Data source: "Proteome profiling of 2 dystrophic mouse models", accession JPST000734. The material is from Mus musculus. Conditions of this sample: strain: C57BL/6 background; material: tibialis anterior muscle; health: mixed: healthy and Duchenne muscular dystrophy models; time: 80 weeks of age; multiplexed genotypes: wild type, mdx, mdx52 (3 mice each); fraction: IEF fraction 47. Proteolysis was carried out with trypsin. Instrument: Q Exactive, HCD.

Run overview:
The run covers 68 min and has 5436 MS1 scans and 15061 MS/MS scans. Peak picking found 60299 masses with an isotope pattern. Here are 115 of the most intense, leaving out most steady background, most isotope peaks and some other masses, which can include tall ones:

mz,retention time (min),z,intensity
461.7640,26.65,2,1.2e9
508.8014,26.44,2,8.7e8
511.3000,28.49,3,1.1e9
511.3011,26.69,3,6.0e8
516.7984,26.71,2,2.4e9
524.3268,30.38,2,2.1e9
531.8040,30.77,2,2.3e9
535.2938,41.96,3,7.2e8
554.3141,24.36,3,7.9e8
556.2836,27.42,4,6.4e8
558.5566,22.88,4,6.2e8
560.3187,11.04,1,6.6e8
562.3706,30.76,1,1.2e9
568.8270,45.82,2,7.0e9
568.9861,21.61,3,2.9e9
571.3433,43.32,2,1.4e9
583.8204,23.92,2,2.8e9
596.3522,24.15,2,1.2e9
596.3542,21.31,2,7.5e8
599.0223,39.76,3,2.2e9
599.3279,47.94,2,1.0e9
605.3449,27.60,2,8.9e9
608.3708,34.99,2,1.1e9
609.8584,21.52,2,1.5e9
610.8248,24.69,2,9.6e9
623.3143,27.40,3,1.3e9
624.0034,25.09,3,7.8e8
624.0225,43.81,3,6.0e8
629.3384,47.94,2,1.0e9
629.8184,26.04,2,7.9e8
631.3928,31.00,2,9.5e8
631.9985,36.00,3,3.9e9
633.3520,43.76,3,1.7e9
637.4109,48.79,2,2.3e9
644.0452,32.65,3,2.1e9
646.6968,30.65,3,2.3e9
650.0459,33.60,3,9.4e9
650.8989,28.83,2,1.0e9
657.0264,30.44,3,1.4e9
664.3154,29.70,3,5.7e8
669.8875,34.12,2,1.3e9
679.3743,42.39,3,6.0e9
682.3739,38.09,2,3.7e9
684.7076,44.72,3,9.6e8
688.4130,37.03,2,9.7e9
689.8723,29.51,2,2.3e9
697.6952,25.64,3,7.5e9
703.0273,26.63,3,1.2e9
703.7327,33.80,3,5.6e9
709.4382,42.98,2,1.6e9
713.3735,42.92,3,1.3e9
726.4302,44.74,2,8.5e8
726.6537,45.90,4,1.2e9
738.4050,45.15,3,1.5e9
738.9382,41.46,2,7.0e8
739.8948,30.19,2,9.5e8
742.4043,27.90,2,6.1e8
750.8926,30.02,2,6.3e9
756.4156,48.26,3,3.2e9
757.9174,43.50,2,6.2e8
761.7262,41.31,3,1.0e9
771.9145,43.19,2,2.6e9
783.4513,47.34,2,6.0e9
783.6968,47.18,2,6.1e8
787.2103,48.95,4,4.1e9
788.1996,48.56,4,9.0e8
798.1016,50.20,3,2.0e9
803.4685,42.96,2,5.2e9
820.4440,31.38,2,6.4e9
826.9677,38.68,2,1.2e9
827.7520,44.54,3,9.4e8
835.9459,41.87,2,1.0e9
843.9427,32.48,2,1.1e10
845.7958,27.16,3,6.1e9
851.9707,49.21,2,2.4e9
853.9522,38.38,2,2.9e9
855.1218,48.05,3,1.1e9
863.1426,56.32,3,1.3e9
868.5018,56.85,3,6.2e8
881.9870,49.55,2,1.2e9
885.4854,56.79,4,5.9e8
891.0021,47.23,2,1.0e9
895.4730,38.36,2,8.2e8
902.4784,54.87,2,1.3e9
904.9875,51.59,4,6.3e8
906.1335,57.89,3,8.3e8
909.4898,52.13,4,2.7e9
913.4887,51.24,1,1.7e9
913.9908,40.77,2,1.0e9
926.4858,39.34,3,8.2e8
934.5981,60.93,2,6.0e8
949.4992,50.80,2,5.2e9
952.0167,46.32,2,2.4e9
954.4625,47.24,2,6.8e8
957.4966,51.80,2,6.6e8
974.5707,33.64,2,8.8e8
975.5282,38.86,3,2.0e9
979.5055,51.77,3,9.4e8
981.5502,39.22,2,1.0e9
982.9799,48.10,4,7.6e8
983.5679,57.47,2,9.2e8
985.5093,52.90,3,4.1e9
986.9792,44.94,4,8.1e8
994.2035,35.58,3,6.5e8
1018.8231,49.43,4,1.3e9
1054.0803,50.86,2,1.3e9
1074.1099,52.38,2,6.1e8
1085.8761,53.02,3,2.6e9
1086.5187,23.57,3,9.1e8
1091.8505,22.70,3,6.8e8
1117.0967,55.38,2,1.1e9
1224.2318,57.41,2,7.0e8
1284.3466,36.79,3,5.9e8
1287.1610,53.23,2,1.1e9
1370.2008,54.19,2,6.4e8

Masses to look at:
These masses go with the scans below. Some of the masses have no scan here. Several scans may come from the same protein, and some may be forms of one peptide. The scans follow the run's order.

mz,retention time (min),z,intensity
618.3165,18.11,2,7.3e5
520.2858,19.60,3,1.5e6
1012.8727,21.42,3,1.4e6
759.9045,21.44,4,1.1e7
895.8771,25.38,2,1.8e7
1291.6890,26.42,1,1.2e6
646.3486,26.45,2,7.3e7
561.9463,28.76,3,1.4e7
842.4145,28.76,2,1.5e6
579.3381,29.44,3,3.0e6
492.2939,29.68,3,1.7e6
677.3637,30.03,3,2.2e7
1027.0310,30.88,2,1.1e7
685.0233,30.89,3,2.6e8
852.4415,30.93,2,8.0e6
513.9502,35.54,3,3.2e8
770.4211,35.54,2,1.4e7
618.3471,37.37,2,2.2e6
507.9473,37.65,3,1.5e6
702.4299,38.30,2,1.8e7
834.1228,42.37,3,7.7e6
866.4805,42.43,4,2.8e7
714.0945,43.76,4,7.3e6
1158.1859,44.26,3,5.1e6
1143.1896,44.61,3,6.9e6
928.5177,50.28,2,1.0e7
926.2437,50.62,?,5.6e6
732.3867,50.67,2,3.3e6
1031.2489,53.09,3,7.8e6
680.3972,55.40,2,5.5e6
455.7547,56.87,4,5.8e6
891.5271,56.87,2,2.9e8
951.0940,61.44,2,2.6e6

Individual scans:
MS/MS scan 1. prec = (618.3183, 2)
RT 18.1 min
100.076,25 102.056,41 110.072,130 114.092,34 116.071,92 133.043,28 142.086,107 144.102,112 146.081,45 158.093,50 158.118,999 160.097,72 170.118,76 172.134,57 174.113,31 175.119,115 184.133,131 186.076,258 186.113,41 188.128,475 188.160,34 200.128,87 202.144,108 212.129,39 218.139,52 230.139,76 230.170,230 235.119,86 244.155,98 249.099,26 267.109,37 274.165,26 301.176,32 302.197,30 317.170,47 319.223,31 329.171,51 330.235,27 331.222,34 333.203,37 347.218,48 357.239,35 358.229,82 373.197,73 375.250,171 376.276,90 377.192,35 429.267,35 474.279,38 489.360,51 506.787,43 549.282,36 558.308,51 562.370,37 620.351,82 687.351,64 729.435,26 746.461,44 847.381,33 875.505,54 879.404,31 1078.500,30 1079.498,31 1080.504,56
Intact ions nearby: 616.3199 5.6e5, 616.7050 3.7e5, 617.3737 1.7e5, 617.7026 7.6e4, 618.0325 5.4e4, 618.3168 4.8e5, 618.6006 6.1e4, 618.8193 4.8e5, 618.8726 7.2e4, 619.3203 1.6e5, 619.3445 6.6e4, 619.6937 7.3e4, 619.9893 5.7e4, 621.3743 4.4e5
Peptide call: [TMT6plex]-QAEEC[Carbamidomethyl]ITR [very likely]
From: Glutathione S-transferase LANCL1 (Lancl1, O89112)
What each peak is: 102.056 -> imm(E); 133.043 -> imm(C(cam)); 158.093 -> y1-17; 175.119 -> y1; 230.170 -> whole tag; 330.235 -> a1; 358.229 -> b1; 429.267 -> b2; 549.282 -> y4; 558.308 -> b3; 687.351 -> b4; 847.381 -> b5

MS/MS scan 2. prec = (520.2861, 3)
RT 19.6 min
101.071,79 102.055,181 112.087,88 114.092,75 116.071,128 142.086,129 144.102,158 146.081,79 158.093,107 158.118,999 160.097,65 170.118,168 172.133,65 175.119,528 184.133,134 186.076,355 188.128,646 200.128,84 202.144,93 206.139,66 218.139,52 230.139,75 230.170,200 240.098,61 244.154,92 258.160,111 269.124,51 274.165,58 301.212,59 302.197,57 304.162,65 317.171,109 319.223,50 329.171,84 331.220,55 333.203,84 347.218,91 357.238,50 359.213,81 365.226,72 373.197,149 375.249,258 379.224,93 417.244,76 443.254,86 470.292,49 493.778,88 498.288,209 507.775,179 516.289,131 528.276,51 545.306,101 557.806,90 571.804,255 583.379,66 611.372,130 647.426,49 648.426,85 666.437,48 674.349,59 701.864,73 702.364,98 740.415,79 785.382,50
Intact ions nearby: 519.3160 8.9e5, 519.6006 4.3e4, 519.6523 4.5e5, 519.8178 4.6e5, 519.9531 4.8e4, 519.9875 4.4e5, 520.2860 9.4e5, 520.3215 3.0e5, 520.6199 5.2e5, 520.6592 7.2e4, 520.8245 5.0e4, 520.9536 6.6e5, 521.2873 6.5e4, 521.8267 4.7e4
Peptide call: [TMT6plex]-ERLEQEQLER [near certain]
From: Protein enabled homolog (Enah, Q03173)
What each peak is: 101.071 -> imm(Q); 102.055 -> imm(E); 112.087 -> imm(R-17); 158.093 -> y1-17; 175.119 -> y1; 230.170 -> whole tag; 258.160 -> b2^2+; 304.162 -> y2; 331.220 -> a1; 359.213 -> b1; 379.224 -> b4^2+; 417.244 -> y3; 443.254 -> b5^2+; 498.288 -> b2-17; 507.775 -> b6^2+; 528.276 -> y4-17; 545.306 -> y4; 571.804 -> b7^2+; 611.372 -> b3-17; 674.349 -> y5; 740.415 -> b4-17; 785.382 -> y6-17

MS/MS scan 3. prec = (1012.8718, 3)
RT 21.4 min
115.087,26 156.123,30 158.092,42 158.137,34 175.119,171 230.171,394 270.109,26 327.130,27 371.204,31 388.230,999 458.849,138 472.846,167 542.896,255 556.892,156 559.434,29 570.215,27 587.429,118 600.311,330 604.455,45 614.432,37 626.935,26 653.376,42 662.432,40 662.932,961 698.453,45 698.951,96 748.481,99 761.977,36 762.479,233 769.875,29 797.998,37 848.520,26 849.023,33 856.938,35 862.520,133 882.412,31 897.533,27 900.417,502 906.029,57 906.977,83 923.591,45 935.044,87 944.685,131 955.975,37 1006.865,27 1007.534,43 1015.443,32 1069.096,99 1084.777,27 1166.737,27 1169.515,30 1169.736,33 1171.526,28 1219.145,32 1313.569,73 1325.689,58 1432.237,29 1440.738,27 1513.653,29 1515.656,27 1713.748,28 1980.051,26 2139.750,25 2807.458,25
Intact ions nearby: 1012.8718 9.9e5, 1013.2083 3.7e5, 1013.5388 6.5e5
Peptide call: [TMT6plex]-K[TMT6plex]K[TMT6plex]PAPDAQAESGPGDGGGEPDGGVR [near certain]
From: La-related protein 1 (Larp1, Q6ZQ58)
What each peak is: 158.092 -> y1-17; 175.119 -> y1; 230.171 -> whole tag; 270.109 -> int(PGD); 327.130 -> int(GPGD); 371.204 -> y4-17; 388.230 -> y4; 472.846 -> b2^2+; 556.892 -> b4^2+; 559.434 -> a1; 587.429 -> b1; 600.311 -> y6; 662.932 -> b6^2+; 698.453 -> b7^2+; 762.479 -> b8^2+; 797.998 -> b9^2+; 862.520 -> b10^2+; 882.412 -> y10-18; 900.417 -> y10; 906.029 -> b11^2+; 944.685 -> b2; 1006.865 -> prec-18^3+; 1015.443 -> y11; 1069.096 -> b15^2+; 1169.515 -> y13; 1219.145 -> b19^2+; 1313.569 -> y15; 1513.653 -> y17

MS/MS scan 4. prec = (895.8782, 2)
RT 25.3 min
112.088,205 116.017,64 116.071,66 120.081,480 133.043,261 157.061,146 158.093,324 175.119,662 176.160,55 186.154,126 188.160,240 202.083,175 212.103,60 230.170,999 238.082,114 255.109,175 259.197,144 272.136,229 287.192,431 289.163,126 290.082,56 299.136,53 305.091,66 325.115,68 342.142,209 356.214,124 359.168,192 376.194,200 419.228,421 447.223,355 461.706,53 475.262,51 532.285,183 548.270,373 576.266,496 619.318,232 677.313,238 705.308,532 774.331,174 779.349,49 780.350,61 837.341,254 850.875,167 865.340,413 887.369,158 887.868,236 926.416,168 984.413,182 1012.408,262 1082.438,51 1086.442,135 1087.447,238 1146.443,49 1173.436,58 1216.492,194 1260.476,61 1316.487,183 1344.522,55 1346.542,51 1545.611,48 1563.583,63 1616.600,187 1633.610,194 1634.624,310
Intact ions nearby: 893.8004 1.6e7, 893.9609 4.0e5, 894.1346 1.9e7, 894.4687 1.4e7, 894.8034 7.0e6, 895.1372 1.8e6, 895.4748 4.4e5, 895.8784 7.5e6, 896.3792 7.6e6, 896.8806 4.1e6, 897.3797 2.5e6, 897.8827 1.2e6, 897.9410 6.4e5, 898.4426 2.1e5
Peptide call: [TMT6plex]-GC[Carbamidomethyl]EEC[Carbamidomethyl]FC[Carbamidomethyl]SGVSNR [near certain]
From: Laminin subunit alpha-2 (Lama2, Q60675)
What each peak is: 112.088 -> imm(R-17); 120.081 -> imm(F); 133.043 -> imm(C(cam)); 158.093 -> y1-17; 175.119 -> y1; 202.083 -> int(SN); 230.170 -> whole tag; 259.197 -> a1; 272.136 -> y2-17; 287.192 -> b1; 289.163 -> y2; 290.082 -> int(C[Carbamidomethyl]E); 305.091 -> int(C[Carbamidomethyl]SG); 359.168 -> y3-17; 376.194 -> y3; 419.228 -> a2; 447.223 -> b2; 475.262 -> y4; 532.285 -> y5; 548.270 -> a3; 576.266 -> b3; 619.318 -> y6; 677.313 -> a4; 705.308 -> b4; 779.349 -> y7; 837.341 -> a5; 865.340 -> b5; 887.369 -> prec-17^2+; 887.868 -> prec-17^2+ isotope; 926.416 -> y8; 984.413 -> a6; 1012.408 -> b6; 1086.442 -> y9; 1316.487 -> b9; 1344.522 -> y11

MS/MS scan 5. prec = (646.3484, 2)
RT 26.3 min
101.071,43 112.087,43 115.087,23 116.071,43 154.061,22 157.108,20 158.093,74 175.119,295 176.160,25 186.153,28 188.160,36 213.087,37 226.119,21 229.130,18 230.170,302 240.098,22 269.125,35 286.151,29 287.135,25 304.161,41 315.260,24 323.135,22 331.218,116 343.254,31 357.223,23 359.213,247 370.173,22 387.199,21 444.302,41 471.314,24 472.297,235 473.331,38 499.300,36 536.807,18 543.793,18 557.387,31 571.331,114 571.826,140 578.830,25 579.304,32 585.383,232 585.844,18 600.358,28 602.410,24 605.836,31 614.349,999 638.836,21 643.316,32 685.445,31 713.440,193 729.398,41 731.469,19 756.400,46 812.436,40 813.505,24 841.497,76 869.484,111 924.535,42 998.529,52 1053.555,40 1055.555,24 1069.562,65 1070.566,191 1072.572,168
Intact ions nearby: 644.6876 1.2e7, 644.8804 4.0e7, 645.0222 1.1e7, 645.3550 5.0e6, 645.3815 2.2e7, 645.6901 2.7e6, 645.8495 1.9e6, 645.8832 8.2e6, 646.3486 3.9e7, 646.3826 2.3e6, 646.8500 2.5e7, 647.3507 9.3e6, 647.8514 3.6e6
Peptide call: [TMT6plex]-ELLQQM[Oxidation]ER [near certain]
From: Glutathione S-transferase LANCL1 (Lancl1, O89112)
What each peak is: 101.071 -> imm(Q); 112.087 -> imm(R-17); 157.108 -> y1-18; 158.093 -> y1-17; 175.119 -> y1; 230.170 -> whole tag; 286.151 -> y2-18; 287.135 -> y2-17; 304.161 -> y2; 331.218 -> a1; 359.213 -> b1; 387.199 -> y3-64; 444.302 -> a2; 472.297 -> b2; 557.387 -> a3; 585.383 -> b3; 614.349 -> prec-64^2+; 643.316 -> y5-64; 685.445 -> a4; 713.440 -> b4; 756.400 -> y6-64; 813.505 -> a5; 841.497 -> b5; 869.484 -> y7-64; 924.535 -> b6-64

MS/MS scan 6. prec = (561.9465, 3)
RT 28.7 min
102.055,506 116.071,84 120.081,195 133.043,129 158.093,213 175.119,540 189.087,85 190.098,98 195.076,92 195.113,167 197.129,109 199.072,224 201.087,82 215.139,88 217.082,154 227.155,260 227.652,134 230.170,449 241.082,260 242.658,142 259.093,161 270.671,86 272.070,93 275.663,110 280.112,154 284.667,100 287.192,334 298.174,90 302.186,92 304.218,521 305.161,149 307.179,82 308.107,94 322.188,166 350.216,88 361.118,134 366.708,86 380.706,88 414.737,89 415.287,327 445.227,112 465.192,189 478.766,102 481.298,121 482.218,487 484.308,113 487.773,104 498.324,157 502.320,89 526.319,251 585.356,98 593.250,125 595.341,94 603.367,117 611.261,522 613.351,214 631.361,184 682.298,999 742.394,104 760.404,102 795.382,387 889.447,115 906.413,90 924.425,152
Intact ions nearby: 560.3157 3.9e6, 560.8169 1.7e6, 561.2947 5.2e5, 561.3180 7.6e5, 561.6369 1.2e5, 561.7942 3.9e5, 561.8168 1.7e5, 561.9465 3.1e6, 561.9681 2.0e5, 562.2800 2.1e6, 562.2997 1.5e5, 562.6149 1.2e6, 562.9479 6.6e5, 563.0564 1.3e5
Peptide call: GK[TMT6plex]SEEELAEC[Carbamidomethyl]FR [near certain]
From: Troponin C, skeletal muscle (Tnnc2, P20801)
What each peak is: 102.055 -> imm(E); 120.081 -> imm(F); 133.043 -> imm(C(cam)); 158.093 -> y1-17; 175.119 -> y1; 189.087 -> int(SE-28); 199.072 -> int(SE-18); 201.087 -> int(AE); 217.082 -> int(SE); 230.170 -> whole tag; 241.082 -> int(EE-18); 242.658 -> b3-18^2+; 259.093 -> int(EE); 280.112 -> int(C[Carbamidomethyl]F-28); 305.161 -> y2-17; 307.179 -> b4-18^2+; 308.107 -> int(C[Carbamidomethyl]F); 322.188 -> y2; 361.118 -> int(AEC[Carbamidomethyl]); 380.706 -> b5^2+; 415.287 -> b2; 445.227 -> b6^2+; 465.192 -> y3-17; 482.218 -> y3; 484.308 -> b3-18; 502.320 -> b3; 593.250 -> y4-18; 603.367 -> a4; 611.261 -> y4; 613.351 -> b4-18; 631.361 -> b4; 682.298 -> y5; 742.394 -> b5-18; 760.404 -> b5; 795.382 -> y6; 889.447 -> b6; 906.413 -> y7-18; 924.425 -> y7

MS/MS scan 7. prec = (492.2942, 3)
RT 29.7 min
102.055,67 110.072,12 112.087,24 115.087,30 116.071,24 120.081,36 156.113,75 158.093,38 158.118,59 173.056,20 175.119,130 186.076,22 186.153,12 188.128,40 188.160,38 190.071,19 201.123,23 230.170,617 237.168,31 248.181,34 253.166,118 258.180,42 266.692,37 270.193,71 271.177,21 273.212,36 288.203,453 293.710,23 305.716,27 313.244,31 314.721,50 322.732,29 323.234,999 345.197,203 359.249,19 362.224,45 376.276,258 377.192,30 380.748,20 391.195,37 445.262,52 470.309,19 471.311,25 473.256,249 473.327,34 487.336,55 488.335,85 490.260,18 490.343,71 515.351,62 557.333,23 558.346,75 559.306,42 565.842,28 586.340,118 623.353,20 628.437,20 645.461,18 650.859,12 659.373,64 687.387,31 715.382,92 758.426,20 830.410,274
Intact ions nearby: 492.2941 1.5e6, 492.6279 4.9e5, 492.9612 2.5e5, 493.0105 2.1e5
Peptide call: [TMT6plex]-DQLEDLRK[TMT6plex] [near certain]
From: Rho-associated protein kinase 1 (Rock1, P70335)
What each peak is: 102.055 -> imm(E); 112.087 -> imm(R-17); 230.170 -> whole tag; 258.180 -> y2-17^2+; 266.692 -> y2^2+; 270.193 -> int(LR); 314.721 -> y3-17^2+; 323.234 -> y3^2+; 345.197 -> b1; 359.249 -> y1-17; 376.276 -> y1; 380.748 -> y4^2+; 473.256 -> b2; 515.351 -> y2-17; 557.333 -> y7-17^2+; 558.346 -> a3; 565.842 -> y7^2+; 586.340 -> b3; 628.437 -> y3-17; 645.461 -> y3; 687.387 -> a4; 715.382 -> b4; 830.410 -> b5

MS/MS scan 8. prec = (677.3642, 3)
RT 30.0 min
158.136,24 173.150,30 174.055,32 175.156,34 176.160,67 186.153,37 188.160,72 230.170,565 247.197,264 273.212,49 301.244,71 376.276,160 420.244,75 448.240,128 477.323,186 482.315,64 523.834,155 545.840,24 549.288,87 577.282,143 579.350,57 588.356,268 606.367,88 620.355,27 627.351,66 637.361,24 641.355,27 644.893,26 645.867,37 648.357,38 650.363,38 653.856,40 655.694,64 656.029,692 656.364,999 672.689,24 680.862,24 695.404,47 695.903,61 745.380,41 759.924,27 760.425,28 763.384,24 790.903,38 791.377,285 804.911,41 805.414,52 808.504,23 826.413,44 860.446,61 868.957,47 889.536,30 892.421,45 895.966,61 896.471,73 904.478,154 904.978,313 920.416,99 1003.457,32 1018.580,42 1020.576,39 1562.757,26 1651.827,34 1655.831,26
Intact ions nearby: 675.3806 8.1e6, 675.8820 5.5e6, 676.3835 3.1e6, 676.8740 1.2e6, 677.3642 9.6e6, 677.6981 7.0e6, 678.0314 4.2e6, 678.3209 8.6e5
Peptide call: [TMT6plex]-W[Dioxidation]EVDEM[Oxidation]K[TMT6plex]ETK[TMT6plex] [very likely]
From: Calnexin (Canx, P35564)
What each peak is: 230.170 -> whole tag; 376.276 -> y1; 420.244 -> a1; 448.240 -> b1; 477.323 -> y2; 482.315 -> y4^2+; 549.288 -> a2; 577.282 -> b2; 588.356 -> y3-18; 606.367 -> y3; 620.355 -> y6^2+; 648.357 -> a3; 656.029 -> prec-64^3+; 656.364 -> prec-64^3+ isotope; 763.384 -> a4; 791.377 -> b4; 892.421 -> a5; 920.416 -> b5; 1003.457 -> b6-64

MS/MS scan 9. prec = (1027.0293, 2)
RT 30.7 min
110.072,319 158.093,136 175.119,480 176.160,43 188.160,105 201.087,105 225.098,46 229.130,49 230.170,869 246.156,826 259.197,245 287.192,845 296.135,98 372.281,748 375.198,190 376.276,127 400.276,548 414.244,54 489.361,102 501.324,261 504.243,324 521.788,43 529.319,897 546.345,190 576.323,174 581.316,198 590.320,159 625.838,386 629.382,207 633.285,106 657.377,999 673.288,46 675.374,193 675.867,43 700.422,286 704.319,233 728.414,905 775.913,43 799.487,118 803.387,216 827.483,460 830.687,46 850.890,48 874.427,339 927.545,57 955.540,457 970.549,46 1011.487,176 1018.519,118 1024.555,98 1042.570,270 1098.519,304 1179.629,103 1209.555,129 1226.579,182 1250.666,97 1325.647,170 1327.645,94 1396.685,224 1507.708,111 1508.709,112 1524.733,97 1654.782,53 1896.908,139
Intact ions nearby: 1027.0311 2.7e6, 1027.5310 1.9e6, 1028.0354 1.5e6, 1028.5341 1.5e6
Peptide call: [TMT6plex]-GIEQAVQSHAVAEEEAR [near certain]
From: MICOS complex subunit Mic60 (Immt, Q8CAQ8)
What each peak is: 110.072 -> imm(H); 158.093 -> y1-17; 175.119 -> y1; 201.087 -> int(AE); 225.098 -> int(SH); 229.130 -> y2-17; 230.170 -> whole tag; 246.156 -> y2; 259.197 -> a1; 287.192 -> b1; 296.135 -> int(SHA); 372.281 -> a2; 375.198 -> y3; 400.276 -> b2; 501.324 -> a3; 504.243 -> y4; 529.319 -> b3; 581.316 -> b9-18^2+; 590.320 -> b9^2+; 625.838 -> b10^2+; 629.382 -> a4; 633.285 -> y5; 657.377 -> b4; 675.374 -> b11^2+; 700.422 -> a5; 704.319 -> y6; 728.414 -> b5; 799.487 -> a6; 803.387 -> y7; 827.483 -> b6; 874.427 -> y8; 927.545 -> a7; 955.540 -> b7; 1011.487 -> y9; 1018.519 -> prec-17^2+; 1024.555 -> b8-18; 1042.570 -> b8; 1098.519 -> y10; 1179.629 -> b9; 1209.555 -> y11-17; 1226.579 -> y11; 1250.666 -> b10; 1325.647 -> y12; 1396.685 -> y13; 1507.708 -> y14-17; 1508.709 -> y14-17 isotope; 1524.733 -> y14

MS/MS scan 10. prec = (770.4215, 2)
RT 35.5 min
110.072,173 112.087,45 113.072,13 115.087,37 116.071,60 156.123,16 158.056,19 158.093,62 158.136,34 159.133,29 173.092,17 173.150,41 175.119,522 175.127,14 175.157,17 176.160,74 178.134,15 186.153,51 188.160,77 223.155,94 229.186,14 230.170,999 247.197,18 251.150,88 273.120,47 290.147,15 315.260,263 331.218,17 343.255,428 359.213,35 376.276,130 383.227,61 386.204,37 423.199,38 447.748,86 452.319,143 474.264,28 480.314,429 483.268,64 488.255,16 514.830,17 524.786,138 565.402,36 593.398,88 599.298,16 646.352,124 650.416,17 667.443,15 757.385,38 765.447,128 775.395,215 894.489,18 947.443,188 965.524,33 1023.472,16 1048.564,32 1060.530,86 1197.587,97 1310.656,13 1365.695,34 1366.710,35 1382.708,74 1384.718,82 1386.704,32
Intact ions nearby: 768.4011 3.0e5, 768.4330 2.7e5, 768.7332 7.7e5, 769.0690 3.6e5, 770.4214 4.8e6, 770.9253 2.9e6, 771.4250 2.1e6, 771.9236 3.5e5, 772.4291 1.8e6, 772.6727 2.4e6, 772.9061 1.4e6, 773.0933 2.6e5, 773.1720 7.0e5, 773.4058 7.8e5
Peptide call: [TMT6plex]-LHIGDEATALDR [near certain]
From: Dual specificity phosphatase 29 (Dusp29, Q8BK84)
What each peak is: 110.072 -> imm(H); 112.087 -> imm(R-17); 158.093 -> y1-17; 173.092 -> int(AT); 175.119 -> y1; 223.155 -> int(HI-28); 230.170 -> whole tag; 251.150 -> int(HI); 273.120 -> y2-17; 290.147 -> y2; 315.260 -> a1; 343.255 -> b1; 386.204 -> y3-17; 423.199 -> int(HIGD); 447.748 -> b6^2+; 452.319 -> a2; 474.264 -> y4; 480.314 -> b2; 483.268 -> b7^2+; 524.786 -> b8-18^2+; 565.402 -> a3; 593.398 -> b3; 599.298 -> y11^2+; 646.352 -> y6; 650.416 -> b4; 757.385 -> y7-18; 765.447 -> b5; 775.395 -> y7; 894.489 -> b6; 947.443 -> y9; 965.524 -> b7; 1048.564 -> b8-18; 1060.530 -> y10; 1197.587 -> y11

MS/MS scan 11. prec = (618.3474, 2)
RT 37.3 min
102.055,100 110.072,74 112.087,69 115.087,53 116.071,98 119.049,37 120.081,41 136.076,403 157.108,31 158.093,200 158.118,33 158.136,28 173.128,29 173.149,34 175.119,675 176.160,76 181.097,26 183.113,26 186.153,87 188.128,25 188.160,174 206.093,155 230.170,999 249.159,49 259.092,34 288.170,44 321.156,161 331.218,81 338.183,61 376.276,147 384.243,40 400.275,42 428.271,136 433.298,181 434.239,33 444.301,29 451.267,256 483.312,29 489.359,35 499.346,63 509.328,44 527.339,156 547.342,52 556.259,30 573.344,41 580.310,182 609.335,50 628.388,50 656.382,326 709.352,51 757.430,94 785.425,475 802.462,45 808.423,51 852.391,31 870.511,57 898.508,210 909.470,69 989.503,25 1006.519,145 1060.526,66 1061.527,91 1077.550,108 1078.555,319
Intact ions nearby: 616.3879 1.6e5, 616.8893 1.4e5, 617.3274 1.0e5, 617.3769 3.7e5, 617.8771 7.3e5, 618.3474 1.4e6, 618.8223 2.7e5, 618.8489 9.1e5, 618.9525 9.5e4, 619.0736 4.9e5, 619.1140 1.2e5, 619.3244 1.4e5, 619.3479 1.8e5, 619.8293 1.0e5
Peptide call: [TMT6plex]-PTVEELYR [near certain]
From: Apoptosis inhibitor 5 (Api5, O35841)
What each peak is: 102.055 -> imm(E); 112.087 -> imm(R-17); 136.076 -> imm(Y); 157.108 -> y1-18; 158.093 -> y1-17; 175.119 -> y1; 230.170 -> whole tag; 259.092 -> int(EE); 321.156 -> y2-17; 338.183 -> y2; 400.275 -> a2; 428.271 -> b2; 434.239 -> y3-17; 451.267 -> y3; 499.346 -> a3; 509.328 -> b3-18; 527.339 -> b3; 580.310 -> y4; 609.335 -> prec-18^2+; 628.388 -> a4; 656.382 -> b4; 709.352 -> y5; 757.430 -> a5; 785.425 -> b5; 808.423 -> y6; 870.511 -> a6; 898.508 -> b6; 909.470 -> y7

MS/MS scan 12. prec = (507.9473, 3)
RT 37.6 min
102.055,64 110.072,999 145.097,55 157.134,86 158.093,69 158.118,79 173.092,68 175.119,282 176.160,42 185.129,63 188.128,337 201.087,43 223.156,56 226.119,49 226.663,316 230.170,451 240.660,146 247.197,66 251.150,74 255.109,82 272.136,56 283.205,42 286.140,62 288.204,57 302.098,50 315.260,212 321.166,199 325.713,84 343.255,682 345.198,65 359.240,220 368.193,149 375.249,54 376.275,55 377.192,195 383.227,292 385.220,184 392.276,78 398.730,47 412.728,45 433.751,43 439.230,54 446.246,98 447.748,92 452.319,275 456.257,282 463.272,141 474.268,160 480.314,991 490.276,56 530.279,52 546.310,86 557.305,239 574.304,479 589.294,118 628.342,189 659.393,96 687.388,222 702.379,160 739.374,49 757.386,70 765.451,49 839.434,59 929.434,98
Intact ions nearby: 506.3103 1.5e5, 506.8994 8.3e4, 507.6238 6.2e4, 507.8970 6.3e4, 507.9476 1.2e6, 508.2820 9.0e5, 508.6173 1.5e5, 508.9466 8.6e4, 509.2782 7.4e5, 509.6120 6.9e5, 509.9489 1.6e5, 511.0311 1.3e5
Against scan 10, the neutral mass is about 18.01 Da lighter. Shared peaks include that scan's b1, b2, b5, b6^2+ and y1. Shifted by that mass: that scan's y2 to 272.136, y4 to 456.257, y6 to 628.342, y7 to 757.386, y9 to 929.434.
Peptide call: [TMT6plex]-LHIGDEATALD[Dehydrated]R [very likely]
From: Dual specificity phosphatase 29 (Dusp29, Q8BK84)
What each peak is: 102.055 -> imm(E); 110.072 -> imm(H); 145.097 -> int(AT-28); 157.134 -> int(AL-28); 158.093 -> y1-17; 173.092 -> int(AT); 175.119 -> y1; 185.129 -> int(AL); 201.087 -> int(EA); 223.156 -> int(HI-28); 230.170 -> whole tag; 240.660 -> b2^2+; 251.150 -> int(HI); 255.109 -> y2-17; 272.136 -> y2; 286.140 -> int(IGD); 302.098 -> int(GDE); 315.260 -> a1; 325.713 -> b4^2+; 343.255 -> b1; 368.193 -> y3-17; 383.227 -> b5^2+; 385.220 -> y3; 439.230 -> y4-17; 447.748 -> b6^2+; 452.319 -> a2; 456.257 -> y4; 480.314 -> b2; 557.305 -> y5; 628.342 -> y6; 739.374 -> y7-18; 757.386 -> y7; 765.451 -> b5; 929.434 -> y9

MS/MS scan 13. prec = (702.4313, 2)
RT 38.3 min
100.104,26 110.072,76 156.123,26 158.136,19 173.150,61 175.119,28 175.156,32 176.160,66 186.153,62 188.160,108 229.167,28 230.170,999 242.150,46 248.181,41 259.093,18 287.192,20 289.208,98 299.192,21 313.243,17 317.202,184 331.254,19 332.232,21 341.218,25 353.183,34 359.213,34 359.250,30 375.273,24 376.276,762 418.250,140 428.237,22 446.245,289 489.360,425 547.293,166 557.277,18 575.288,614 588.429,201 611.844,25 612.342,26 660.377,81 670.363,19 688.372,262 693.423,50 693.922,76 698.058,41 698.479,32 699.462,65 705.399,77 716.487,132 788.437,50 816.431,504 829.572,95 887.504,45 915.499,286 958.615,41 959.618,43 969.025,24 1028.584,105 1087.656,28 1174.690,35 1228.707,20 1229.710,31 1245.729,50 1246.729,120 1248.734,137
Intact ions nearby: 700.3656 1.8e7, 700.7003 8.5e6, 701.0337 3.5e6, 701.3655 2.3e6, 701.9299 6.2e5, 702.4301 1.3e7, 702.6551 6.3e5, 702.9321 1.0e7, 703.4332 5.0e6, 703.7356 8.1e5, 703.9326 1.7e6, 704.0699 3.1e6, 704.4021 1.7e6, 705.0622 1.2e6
Peptide call: [TMT6plex]-SEEIQVIK[TMT6plex] [near certain]
From: von Willebrand factor A domain-containing protein 8 (Vwa8, Q8CC88)
What each peak is: 230.170 -> whole tag; 242.150 -> int(IQ); 259.093 -> int(EE); 289.208 -> a1; 317.202 -> b1; 341.218 -> int(IQV); 359.250 -> y1-17; 376.276 -> y1; 418.250 -> a2; 428.237 -> b2-18; 446.245 -> b2; 489.360 -> y2; 547.293 -> a3; 557.277 -> b3-18; 575.288 -> b3; 588.429 -> y3; 660.377 -> a4; 670.363 -> b4-18; 688.372 -> b4; 693.423 -> prec-18^2+; 693.922 -> prec-17^2+; 698.479 -> y4-18; 699.462 -> y4-17; 716.487 -> y4; 788.437 -> a5; 816.431 -> b5; 829.572 -> y5; 887.504 -> a6; 915.499 -> b6; 958.615 -> y6; 959.618 -> y6 isotope; 1028.584 -> b7; 1087.656 -> y7

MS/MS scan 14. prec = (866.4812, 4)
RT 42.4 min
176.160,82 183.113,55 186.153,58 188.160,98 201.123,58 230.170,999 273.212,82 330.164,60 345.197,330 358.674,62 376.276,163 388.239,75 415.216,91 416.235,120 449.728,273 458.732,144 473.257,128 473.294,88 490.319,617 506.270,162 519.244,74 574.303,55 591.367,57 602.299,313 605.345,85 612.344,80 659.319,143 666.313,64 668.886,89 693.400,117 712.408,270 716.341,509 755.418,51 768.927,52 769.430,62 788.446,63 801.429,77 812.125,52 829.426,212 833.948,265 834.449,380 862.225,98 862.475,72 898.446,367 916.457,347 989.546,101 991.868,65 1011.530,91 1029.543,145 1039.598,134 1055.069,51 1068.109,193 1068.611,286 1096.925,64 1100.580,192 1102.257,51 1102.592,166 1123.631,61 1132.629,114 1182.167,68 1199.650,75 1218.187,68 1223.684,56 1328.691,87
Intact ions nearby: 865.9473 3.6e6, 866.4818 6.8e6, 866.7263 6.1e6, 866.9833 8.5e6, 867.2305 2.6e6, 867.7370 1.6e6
Peptide call: [TMT6plex]-DAGEGGLSLAVEGPSK[TMT6plex]AEITC[Carbamidomethyl]K[TMT6plex]DNK[TMT6plex] [near certain]
From: Filamin-C (Flnc, Q8VHX6)
What each peak is: 183.113 -> int(LS-18); 201.123 -> int(LS); 230.170 -> whole tag; 345.197 -> b1; 376.276 -> y1; 388.239 -> a2; 415.216 -> int(AEIT); 416.235 -> b2; 473.257 -> b3; 473.294 -> y2-17; 490.319 -> y2; 574.303 -> a4; 602.299 -> b4; 605.345 -> y3; 612.344 -> y6^2+; 659.319 -> b5; 668.886 -> y7^2+; 693.400 -> y12^3+; 712.408 -> y13^3+; 716.341 -> b6; 755.418 -> y14^3+; 768.927 -> y9^2+; 769.430 -> y9^2+ isotope; 788.446 -> y15^3+; 801.429 -> a7; 812.125 -> y16^3+; 829.426 -> b7; 862.225 -> prec-17^4+; 862.475 -> prec-17^4+ isotope; 898.446 -> b8-18; 916.457 -> b8; 991.868 -> b23^3+; 1011.530 -> b9-18; 1029.543 -> b9; 1039.598 -> y12^2+; 1055.069 -> b18-18^2+; 1068.109 -> y13^2+; 1068.611 -> y13^2+ isotope; 1100.580 -> b10; 1123.631 -> y14-18^2+; 1132.629 -> y14^2+; 1182.167 -> y15^2+; 1199.650 -> b11; 1223.684 -> y6; 1328.691 -> b12

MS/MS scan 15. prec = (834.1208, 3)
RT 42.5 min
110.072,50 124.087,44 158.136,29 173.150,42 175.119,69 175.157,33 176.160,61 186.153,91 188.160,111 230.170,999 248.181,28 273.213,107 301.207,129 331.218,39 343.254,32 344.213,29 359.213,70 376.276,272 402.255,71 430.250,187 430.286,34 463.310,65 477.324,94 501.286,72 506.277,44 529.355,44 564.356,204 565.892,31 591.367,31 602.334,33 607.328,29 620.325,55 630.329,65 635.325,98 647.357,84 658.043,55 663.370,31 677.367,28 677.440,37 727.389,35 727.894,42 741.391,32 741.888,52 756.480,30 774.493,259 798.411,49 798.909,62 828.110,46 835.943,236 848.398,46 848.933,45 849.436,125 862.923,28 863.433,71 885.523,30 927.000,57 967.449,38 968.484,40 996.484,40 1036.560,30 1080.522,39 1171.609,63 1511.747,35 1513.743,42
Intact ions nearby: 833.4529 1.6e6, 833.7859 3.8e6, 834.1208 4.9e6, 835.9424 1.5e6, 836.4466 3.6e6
Peptide call: no reliable match

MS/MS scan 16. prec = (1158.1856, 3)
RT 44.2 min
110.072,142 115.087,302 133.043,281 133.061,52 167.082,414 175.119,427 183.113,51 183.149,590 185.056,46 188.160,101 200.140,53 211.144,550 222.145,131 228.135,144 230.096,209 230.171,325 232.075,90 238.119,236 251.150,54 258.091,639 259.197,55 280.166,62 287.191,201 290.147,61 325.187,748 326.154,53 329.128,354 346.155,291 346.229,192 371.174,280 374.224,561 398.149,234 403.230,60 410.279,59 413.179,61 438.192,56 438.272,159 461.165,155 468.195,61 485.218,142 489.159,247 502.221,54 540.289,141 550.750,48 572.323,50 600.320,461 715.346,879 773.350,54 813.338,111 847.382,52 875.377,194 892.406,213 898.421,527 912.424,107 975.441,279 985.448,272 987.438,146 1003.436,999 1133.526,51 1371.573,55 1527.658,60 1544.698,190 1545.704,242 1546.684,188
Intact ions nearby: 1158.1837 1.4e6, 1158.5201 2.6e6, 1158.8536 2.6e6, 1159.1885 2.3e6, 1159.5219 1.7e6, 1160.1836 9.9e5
Peptide call: [TMT6plex]-GSPEDC[Carbamidomethyl]QPC[Carbamidomethyl]AC[Carbamidomethyl]PLNIPSNNFSPTC[Carbamidomethyl]HLDR [very likely]
From: Laminin subunit alpha-2 (Lama2, Q60675)
What each peak is: 110.072 -> imm(H); 133.043 -> imm(C(cam)); 175.119 -> y1; 230.171 -> whole tag; 259.197 -> a1; 287.191 -> b1; 290.147 -> y2; 325.187 -> int(PLN); 329.128 -> int(PC[Carbamidomethyl]A); 346.229 -> a2; 371.174 -> int(C[Carbamidomethyl]PL); 374.224 -> b2; 403.230 -> y3; 413.179 -> int(PSNN); 438.272 -> int(PLNI); 485.218 -> int(C[Carbamidomethyl]PLN); 489.159 -> int(PC[Carbamidomethyl]AC[Carbamidomethyl]); 540.289 -> y4; 572.323 -> a4; 600.320 -> b4; 715.346 -> b5; 847.382 -> a6; 875.377 -> b6; 898.421 -> y7; 975.441 -> a7; 985.448 -> y8; 1003.436 -> b7; 1527.658 -> y13-17; 1544.698 -> y13; 1545.704 -> y13 isotope

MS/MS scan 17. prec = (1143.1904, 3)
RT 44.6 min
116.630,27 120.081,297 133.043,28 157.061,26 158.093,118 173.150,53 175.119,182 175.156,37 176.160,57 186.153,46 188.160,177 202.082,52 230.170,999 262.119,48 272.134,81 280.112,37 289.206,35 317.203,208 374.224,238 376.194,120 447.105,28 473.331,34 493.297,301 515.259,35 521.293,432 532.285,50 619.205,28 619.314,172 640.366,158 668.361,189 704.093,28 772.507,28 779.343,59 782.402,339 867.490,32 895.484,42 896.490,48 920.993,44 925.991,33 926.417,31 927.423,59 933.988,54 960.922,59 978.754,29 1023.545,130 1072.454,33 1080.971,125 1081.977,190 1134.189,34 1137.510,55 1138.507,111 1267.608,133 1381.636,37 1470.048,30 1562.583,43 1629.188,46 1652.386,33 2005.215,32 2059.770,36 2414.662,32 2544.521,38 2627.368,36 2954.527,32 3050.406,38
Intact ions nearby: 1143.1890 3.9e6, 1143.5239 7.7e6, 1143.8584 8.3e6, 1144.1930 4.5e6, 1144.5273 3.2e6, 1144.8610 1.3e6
Relative to scan 4, this peptide measures about 1636.81 Da heavier. The peaks in common include that scan's y1, y3, y5, y6, y7 and y8.
Peptide call: [TMT6plex]-SGFFNLQEDNQK[TMT6plex]GC[Carbamidomethyl]EEC[Carbamidomethyl]FC[Carbamidomethyl]SGVSNR [near certain]
From: Laminin subunit alpha-2 (Lama2, Q60675)
What each peak is: 120.081 -> imm(F); 133.043 -> imm(C(cam)); 158.093 -> y1-17; 175.119 -> y1; 202.082 -> int(SN); 230.170 -> whole tag; 262.119 -> int(FN); 272.134 -> y2-17; 289.206 -> a1; 317.203 -> b1; 374.224 -> b2; 376.194 -> y3; 493.297 -> a3; 515.259 -> y5-17; 521.293 -> b3; 532.285 -> y5; 619.314 -> y6; 640.366 -> a4; 668.361 -> b4; 779.343 -> y7; 782.402 -> b5; 867.490 -> a6; 895.484 -> b6; 926.417 -> y8; 933.988 -> b12^2+; 1023.545 -> b7; 1072.454 -> y16-17^2+; 1080.971 -> y16^2+; 1137.510 -> prec-17^3+; 1267.608 -> b9; 1381.636 -> b10

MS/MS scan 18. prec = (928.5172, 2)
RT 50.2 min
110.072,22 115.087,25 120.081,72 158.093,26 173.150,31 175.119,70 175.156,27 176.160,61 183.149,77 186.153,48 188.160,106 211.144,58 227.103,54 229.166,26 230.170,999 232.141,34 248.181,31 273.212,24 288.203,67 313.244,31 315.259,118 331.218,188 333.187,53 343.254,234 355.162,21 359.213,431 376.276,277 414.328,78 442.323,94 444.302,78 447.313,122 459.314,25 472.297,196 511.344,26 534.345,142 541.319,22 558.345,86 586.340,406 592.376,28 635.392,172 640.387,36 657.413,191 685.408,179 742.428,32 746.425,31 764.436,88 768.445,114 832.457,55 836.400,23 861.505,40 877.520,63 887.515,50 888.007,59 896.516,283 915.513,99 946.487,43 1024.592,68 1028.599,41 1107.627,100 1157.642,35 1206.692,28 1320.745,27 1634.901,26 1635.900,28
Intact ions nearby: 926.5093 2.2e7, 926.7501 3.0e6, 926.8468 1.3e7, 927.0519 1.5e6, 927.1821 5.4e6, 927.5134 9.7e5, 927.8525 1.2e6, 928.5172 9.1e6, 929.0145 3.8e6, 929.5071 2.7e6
Peptide call: [TMT6plex]-ELNVM[Oxidation]FIETSAK[TMT6plex] [near certain]
From: Ras-related protein Rab-6A (Rab6a, P35279)
What each peak is: 120.081 -> imm(F); 230.170 -> whole tag; 331.218 -> a1; 359.213 -> b1; 376.276 -> y1; 444.302 -> a2; 447.313 -> y2; 472.297 -> b2; 534.345 -> y3; 558.345 -> a3; 586.340 -> b3; 635.392 -> y4; 657.413 -> a4; 685.408 -> b4; 746.425 -> y5-18; 764.436 -> y5; 768.445 -> b5-64; 877.520 -> y6; 896.516 -> prec-64^2+; 915.513 -> b6-64; 1024.592 -> y7; 1028.599 -> b7-64; 1107.627 -> y8-64; 1157.642 -> b8-64; 1206.692 -> y9-64; 1320.745 -> y10-64

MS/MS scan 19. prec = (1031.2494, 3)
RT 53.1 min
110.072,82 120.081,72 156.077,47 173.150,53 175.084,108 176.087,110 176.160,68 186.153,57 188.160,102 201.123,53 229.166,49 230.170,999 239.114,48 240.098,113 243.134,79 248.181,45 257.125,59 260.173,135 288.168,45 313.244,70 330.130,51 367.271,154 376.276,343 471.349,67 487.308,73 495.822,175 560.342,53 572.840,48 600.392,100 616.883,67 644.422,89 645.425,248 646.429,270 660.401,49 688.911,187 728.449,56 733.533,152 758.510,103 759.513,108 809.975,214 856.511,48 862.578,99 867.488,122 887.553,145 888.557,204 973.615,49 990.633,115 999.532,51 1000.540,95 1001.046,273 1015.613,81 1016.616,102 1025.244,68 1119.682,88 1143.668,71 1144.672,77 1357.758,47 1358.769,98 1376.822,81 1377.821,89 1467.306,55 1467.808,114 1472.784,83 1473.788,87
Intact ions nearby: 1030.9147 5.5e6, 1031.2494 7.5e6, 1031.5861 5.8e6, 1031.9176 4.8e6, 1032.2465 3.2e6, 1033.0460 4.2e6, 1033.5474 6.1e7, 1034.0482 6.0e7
Peptide call: [TMT6plex]-AHSNILK[TMT6plex]TAM[Oxidation]DN[Deamidated]SEIAGEK[TMT6plex]K[TMT6plex] via the M+1 peak [long shot] / [TMT6plex]-AHSN[Deamidated]ILK[TMT6plex]TAM[Oxidation]DNSEIAGEK[TMT6plex]K[TMT6plex] via the M+1 peak [long shot]
From: MICOS complex subunit Mic60 (Immt, Q8CAQ8), if the peptide is right
What each peak is under the best match: 110.072 -> imm(H); 230.170 -> whole tag; 367.271 -> y2^2+; 376.276 -> y1; 487.308 -> y5-17^2+; 495.822 -> y5^2+; 616.883 -> y7^2+; 660.401 -> y8^2+; 733.533 -> y2; 862.578 -> y3; 973.615 -> y5-17; 990.633 -> y5; 1025.244 -> prec-17^3+; 1377.821 -> b9-17

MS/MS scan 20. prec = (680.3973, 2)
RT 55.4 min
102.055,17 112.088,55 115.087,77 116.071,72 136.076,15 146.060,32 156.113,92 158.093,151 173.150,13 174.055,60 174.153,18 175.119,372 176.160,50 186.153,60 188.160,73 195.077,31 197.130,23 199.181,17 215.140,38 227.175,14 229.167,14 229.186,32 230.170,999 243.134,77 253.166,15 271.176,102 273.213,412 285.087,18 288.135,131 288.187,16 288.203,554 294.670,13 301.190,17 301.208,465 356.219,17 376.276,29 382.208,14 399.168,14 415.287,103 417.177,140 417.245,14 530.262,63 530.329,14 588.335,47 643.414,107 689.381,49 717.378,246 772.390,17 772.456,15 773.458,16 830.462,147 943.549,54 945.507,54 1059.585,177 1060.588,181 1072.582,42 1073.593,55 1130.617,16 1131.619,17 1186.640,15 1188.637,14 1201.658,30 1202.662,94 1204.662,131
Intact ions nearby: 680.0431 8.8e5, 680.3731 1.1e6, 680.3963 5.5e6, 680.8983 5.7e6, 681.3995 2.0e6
Peptide call: [TMT6plex]-APW[Trp->Kynurenin]ELLELR [very likely]
From: Tyrosine--tRNA ligase, cytoplasmic (Yars1, Q91WQ3)
What each peak is: 102.055 -> imm(E); 112.088 -> imm(R-17); 158.093 -> y1-17; 175.119 -> y1; 199.181 -> int(LL-28); 215.140 -> int(EL-28); 227.175 -> int(LL); 230.170 -> whole tag; 243.134 -> int(EL); 271.176 -> y2-17; 273.213 -> a1; 288.135 -> int(PW[Trp->Kynurenin]); 288.203 -> y2; 301.208 -> b1; 356.219 -> int(ELL); 399.168 -> int(PW[Trp->Kynurenin]E-18); 417.177 -> int(PW[Trp->Kynurenin]E); 417.245 -> y3; 530.262 -> int(PW[Trp->Kynurenin]EL); 530.329 -> y4; 588.335 -> b3; 643.414 -> y5; 689.381 -> a4; 717.378 -> b4; 772.390 -> int(PW[Trp->Kynurenin]ELLE); 772.456 -> y6; 830.462 -> b5; 943.549 -> b6; 945.507 -> y7-17; 1059.585 -> y8; 1060.588 -> y8 isotope; 1072.582 -> b7; 1073.593 -> b7 isotope

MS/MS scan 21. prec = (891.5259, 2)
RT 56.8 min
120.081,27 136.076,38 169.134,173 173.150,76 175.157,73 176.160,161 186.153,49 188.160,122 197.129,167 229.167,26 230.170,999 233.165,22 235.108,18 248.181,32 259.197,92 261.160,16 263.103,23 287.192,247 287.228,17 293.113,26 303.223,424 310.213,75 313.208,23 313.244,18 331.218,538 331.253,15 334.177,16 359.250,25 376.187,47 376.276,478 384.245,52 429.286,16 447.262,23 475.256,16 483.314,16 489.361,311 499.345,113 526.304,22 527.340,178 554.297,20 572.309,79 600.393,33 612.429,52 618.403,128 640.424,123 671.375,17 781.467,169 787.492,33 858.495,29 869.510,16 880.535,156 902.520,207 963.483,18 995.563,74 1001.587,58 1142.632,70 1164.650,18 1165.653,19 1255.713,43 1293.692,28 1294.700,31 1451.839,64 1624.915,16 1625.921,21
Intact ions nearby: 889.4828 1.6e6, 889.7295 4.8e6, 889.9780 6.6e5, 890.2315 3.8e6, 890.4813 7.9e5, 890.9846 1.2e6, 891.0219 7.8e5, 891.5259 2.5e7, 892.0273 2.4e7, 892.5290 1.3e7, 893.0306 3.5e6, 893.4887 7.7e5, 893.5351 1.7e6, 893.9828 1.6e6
Peptide call: [TMT6plex]-TPVLFDVYEIK[TMT6plex] [near certain]
From: Annexin A11 (Anxa11, P97384)
What each peak is: 120.081 -> imm(F); 136.076 -> imm(Y); 169.134 -> int(PV-28); 197.129 -> int(PV); 230.170 -> whole tag; 233.165 -> int(LF-28); 235.108 -> int(FD-28); 261.160 -> int(LF); 263.103 -> int(FD); 293.113 -> int(YE); 303.223 -> a1; 310.213 -> int(PVL); 331.218 -> b1; 359.250 -> y1-17; 376.187 -> int(LFD); 376.276 -> y1; 475.256 -> int(VLFD); 489.361 -> y2; 499.345 -> a3; 527.340 -> b3; 572.309 -> int(PVLFD); 600.393 -> y3-18; 612.429 -> a4; 618.403 -> y3; 640.424 -> b4; 671.375 -> int(PVLFDV); 781.467 -> y4; 787.492 -> b5; 880.535 -> y5; 902.520 -> b6; 995.563 -> y6; 1001.587 -> b7; 1142.632 -> y7; 1164.650 -> b8; 1165.653 -> b8 isotope; 1255.713 -> y8; 1293.692 -> b9; 1294.700 -> b9 isotope; 1451.839 -> y10

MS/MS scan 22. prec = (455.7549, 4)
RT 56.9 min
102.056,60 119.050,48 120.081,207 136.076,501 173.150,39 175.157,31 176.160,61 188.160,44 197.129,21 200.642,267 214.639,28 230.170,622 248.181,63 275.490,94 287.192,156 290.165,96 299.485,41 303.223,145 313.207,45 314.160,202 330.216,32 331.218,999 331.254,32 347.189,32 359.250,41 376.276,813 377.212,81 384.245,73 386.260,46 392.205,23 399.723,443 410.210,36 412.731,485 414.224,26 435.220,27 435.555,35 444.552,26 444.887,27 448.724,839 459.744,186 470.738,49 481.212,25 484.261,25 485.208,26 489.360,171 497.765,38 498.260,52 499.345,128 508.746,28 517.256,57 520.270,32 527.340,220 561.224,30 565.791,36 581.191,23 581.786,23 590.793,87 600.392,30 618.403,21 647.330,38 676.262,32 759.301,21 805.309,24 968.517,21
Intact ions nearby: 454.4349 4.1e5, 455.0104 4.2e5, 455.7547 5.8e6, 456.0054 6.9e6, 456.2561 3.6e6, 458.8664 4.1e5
Peptide call: no confident match

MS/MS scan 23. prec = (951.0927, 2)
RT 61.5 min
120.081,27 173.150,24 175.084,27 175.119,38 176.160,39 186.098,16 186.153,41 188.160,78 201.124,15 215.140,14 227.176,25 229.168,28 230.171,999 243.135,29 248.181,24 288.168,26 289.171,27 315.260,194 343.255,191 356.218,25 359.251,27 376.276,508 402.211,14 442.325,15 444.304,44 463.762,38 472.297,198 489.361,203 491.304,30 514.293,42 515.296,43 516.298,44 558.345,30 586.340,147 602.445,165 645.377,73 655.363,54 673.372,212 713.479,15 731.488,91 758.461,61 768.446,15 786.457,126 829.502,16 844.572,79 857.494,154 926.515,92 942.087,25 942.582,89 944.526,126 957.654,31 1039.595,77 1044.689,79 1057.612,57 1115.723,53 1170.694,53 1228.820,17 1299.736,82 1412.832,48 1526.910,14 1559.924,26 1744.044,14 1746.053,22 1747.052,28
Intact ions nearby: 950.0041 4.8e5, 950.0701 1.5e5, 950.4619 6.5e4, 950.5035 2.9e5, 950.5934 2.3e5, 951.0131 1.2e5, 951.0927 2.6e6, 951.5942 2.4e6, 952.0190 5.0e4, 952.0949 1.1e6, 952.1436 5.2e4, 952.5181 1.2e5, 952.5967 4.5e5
Peptide call: [TMT6plex]-IENSLASLLELLK[TMT6plex] [near certain]
From: N-alpha-acetyltransferase 25, NatB auxiliary subunit (Naa25, Q8BWZ3)
What each peak is: 201.124 -> int(SL); 215.140 -> int(LE-28); 227.176 -> int(LL); 230.171 -> whole tag; 243.135 -> int(LE); 315.260 -> a1; 343.255 -> b1; 356.218 -> int(LLE); 359.251 -> y1-17; 376.276 -> y1; 444.304 -> a2; 472.297 -> b2; 489.361 -> y2; 558.345 -> a3; 586.340 -> b3; 602.445 -> y3; 645.377 -> a4; 655.363 -> b4-18; 673.372 -> b4; 713.479 -> y4-18; 731.488 -> y4; 758.461 -> a5; 768.446 -> b5-18; 786.457 -> b5; 829.502 -> a6; 844.572 -> y5; 857.494 -> b6; 926.515 -> b7-18; 942.087 -> prec-18^2+; 942.582 -> prec-17^2+; 944.526 -> b7; 957.654 -> y6; 1039.595 -> b8-18; 1044.689 -> y7; 1057.612 -> b8; 1115.723 -> y8; 1170.694 -> b9; 1228.820 -> y9; 1299.736 -> b10; 1412.832 -> b11

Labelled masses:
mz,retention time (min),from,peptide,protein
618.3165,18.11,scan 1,[TMT6plex]-QAEEC[Carbamidomethyl]ITR,Lancl1
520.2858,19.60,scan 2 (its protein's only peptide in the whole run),[TMT6plex]-ERLEQEQLER,Enah (rests on one peptide)
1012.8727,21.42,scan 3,[TMT6plex]-K[TMT6plex]K[TMT6plex]PAPDAQAESGPGDGGGEPDGGVR,Larp1
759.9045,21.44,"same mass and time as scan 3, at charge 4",[TMT6plex]-K[TMT6plex]K[TMT6plex]PAPDAQAESGPGDGGGEPDGGVR,Larp1
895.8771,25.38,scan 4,[TMT6plex]-GC[Carbamidomethyl]EEC[Carbamidomethyl]FC[Carbamidomethyl]SGVSNR,Lama2
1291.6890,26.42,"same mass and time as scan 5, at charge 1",[TMT6plex]-ELLQQM[Oxidation]ER,Lancl1
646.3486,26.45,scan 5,[TMT6plex]-ELLQQM[Oxidation]ER,Lancl1
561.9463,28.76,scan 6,GK[TMT6plex]SEEELAEC[Carbamidomethyl]FR,Tnnc2
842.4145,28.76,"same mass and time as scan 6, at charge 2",GK[TMT6plex]SEEELAEC[Carbamidomethyl]FR,Tnnc2
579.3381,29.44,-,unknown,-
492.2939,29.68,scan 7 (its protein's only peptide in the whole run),[TMT6plex]-DQLEDLRK[TMT6plex],Rock1 (rests on one peptide)
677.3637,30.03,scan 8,[TMT6plex]-W[Dioxidation]EVDEM[Oxidation]K[TMT6plex]ETK[TMT6plex],Canx
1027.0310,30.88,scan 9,[TMT6plex]-GIEQAVQSHAVAEEEAR,Immt
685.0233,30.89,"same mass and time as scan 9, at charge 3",[TMT6plex]-GIEQAVQSHAVAEEEAR,Immt
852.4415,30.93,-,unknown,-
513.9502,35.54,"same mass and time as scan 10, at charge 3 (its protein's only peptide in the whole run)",[TMT6plex]-LHIGDEATALDR,Dusp29 (rests on one peptide)
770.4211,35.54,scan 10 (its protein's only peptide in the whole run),[TMT6plex]-LHIGDEATALDR,Dusp29 (rests on one peptide)
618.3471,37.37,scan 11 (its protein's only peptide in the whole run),[TMT6plex]-PTVEELYR,Api5 (rests on one peptide)
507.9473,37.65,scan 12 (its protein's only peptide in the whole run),[TMT6plex]-LHIGDEATALD[Dehydrated]R,Dusp29 (rests on one peptide)
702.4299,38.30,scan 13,[TMT6plex]-SEEIQVIK[TMT6plex],Vwa8
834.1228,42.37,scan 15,unknown,-
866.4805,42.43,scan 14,[TMT6plex]-DAGEGGLSLAVEGPSK[TMT6plex]AEITC[Carbamidomethyl]K[TMT6plex]DNK[TMT6plex],Flnc
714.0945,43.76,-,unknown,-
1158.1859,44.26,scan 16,[TMT6plex]-GSPEDC[Carbamidomethyl]QPC[Carbamidomethyl]AC[Carbamidomethyl]PLNIPSNNFSPTC[Carbamidomethyl]HLDR,Lama2
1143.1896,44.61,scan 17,[TMT6plex]-SGFFNLQEDNQK[TMT6plex]GC[Carbamidomethyl]EEC[Carbamidomethyl]FC[Carbamidomethyl]SGVSNR,Lama2
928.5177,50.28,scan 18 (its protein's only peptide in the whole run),[TMT6plex]-ELNVM[Oxidation]FIETSAK[TMT6plex],Rab6a (rests on one peptide)
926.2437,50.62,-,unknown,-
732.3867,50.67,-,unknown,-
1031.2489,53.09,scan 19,[TMT6plex]-AHSNILK[TMT6plex]TAM[Oxidation]DN[Deamidated]SEIAGEK[TMT6plex]K[TMT6plex] via the M+1 peak (only a guess),"Immt, if the peptide is right"
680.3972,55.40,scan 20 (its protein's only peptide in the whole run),[TMT6plex]-APW[Trp->Kynurenin]ELLELR,Yars1 (rests on one peptide)
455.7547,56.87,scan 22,unknown,-
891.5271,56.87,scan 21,[TMT6plex]-TPVLFDVYEIK[TMT6plex],Anxa11
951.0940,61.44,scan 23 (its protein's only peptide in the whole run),[TMT6plex]-IENSLASLLELLK[TMT6plex],Naa25 (rests on one peptide)

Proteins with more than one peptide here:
- Scans 1 and 5: 2 peptides of Glutathione S-transferase LANCL1 (Lancl1, O89112). These scans cover residues 42-49 and 129-136 of its 399 residues.
- Scans 4, 16 and 17: 3 peptides of Laminin subunit alpha-2 (Lama2, Q60675). These scans cover residues 498-522 and 795-822 of its 3118 residues.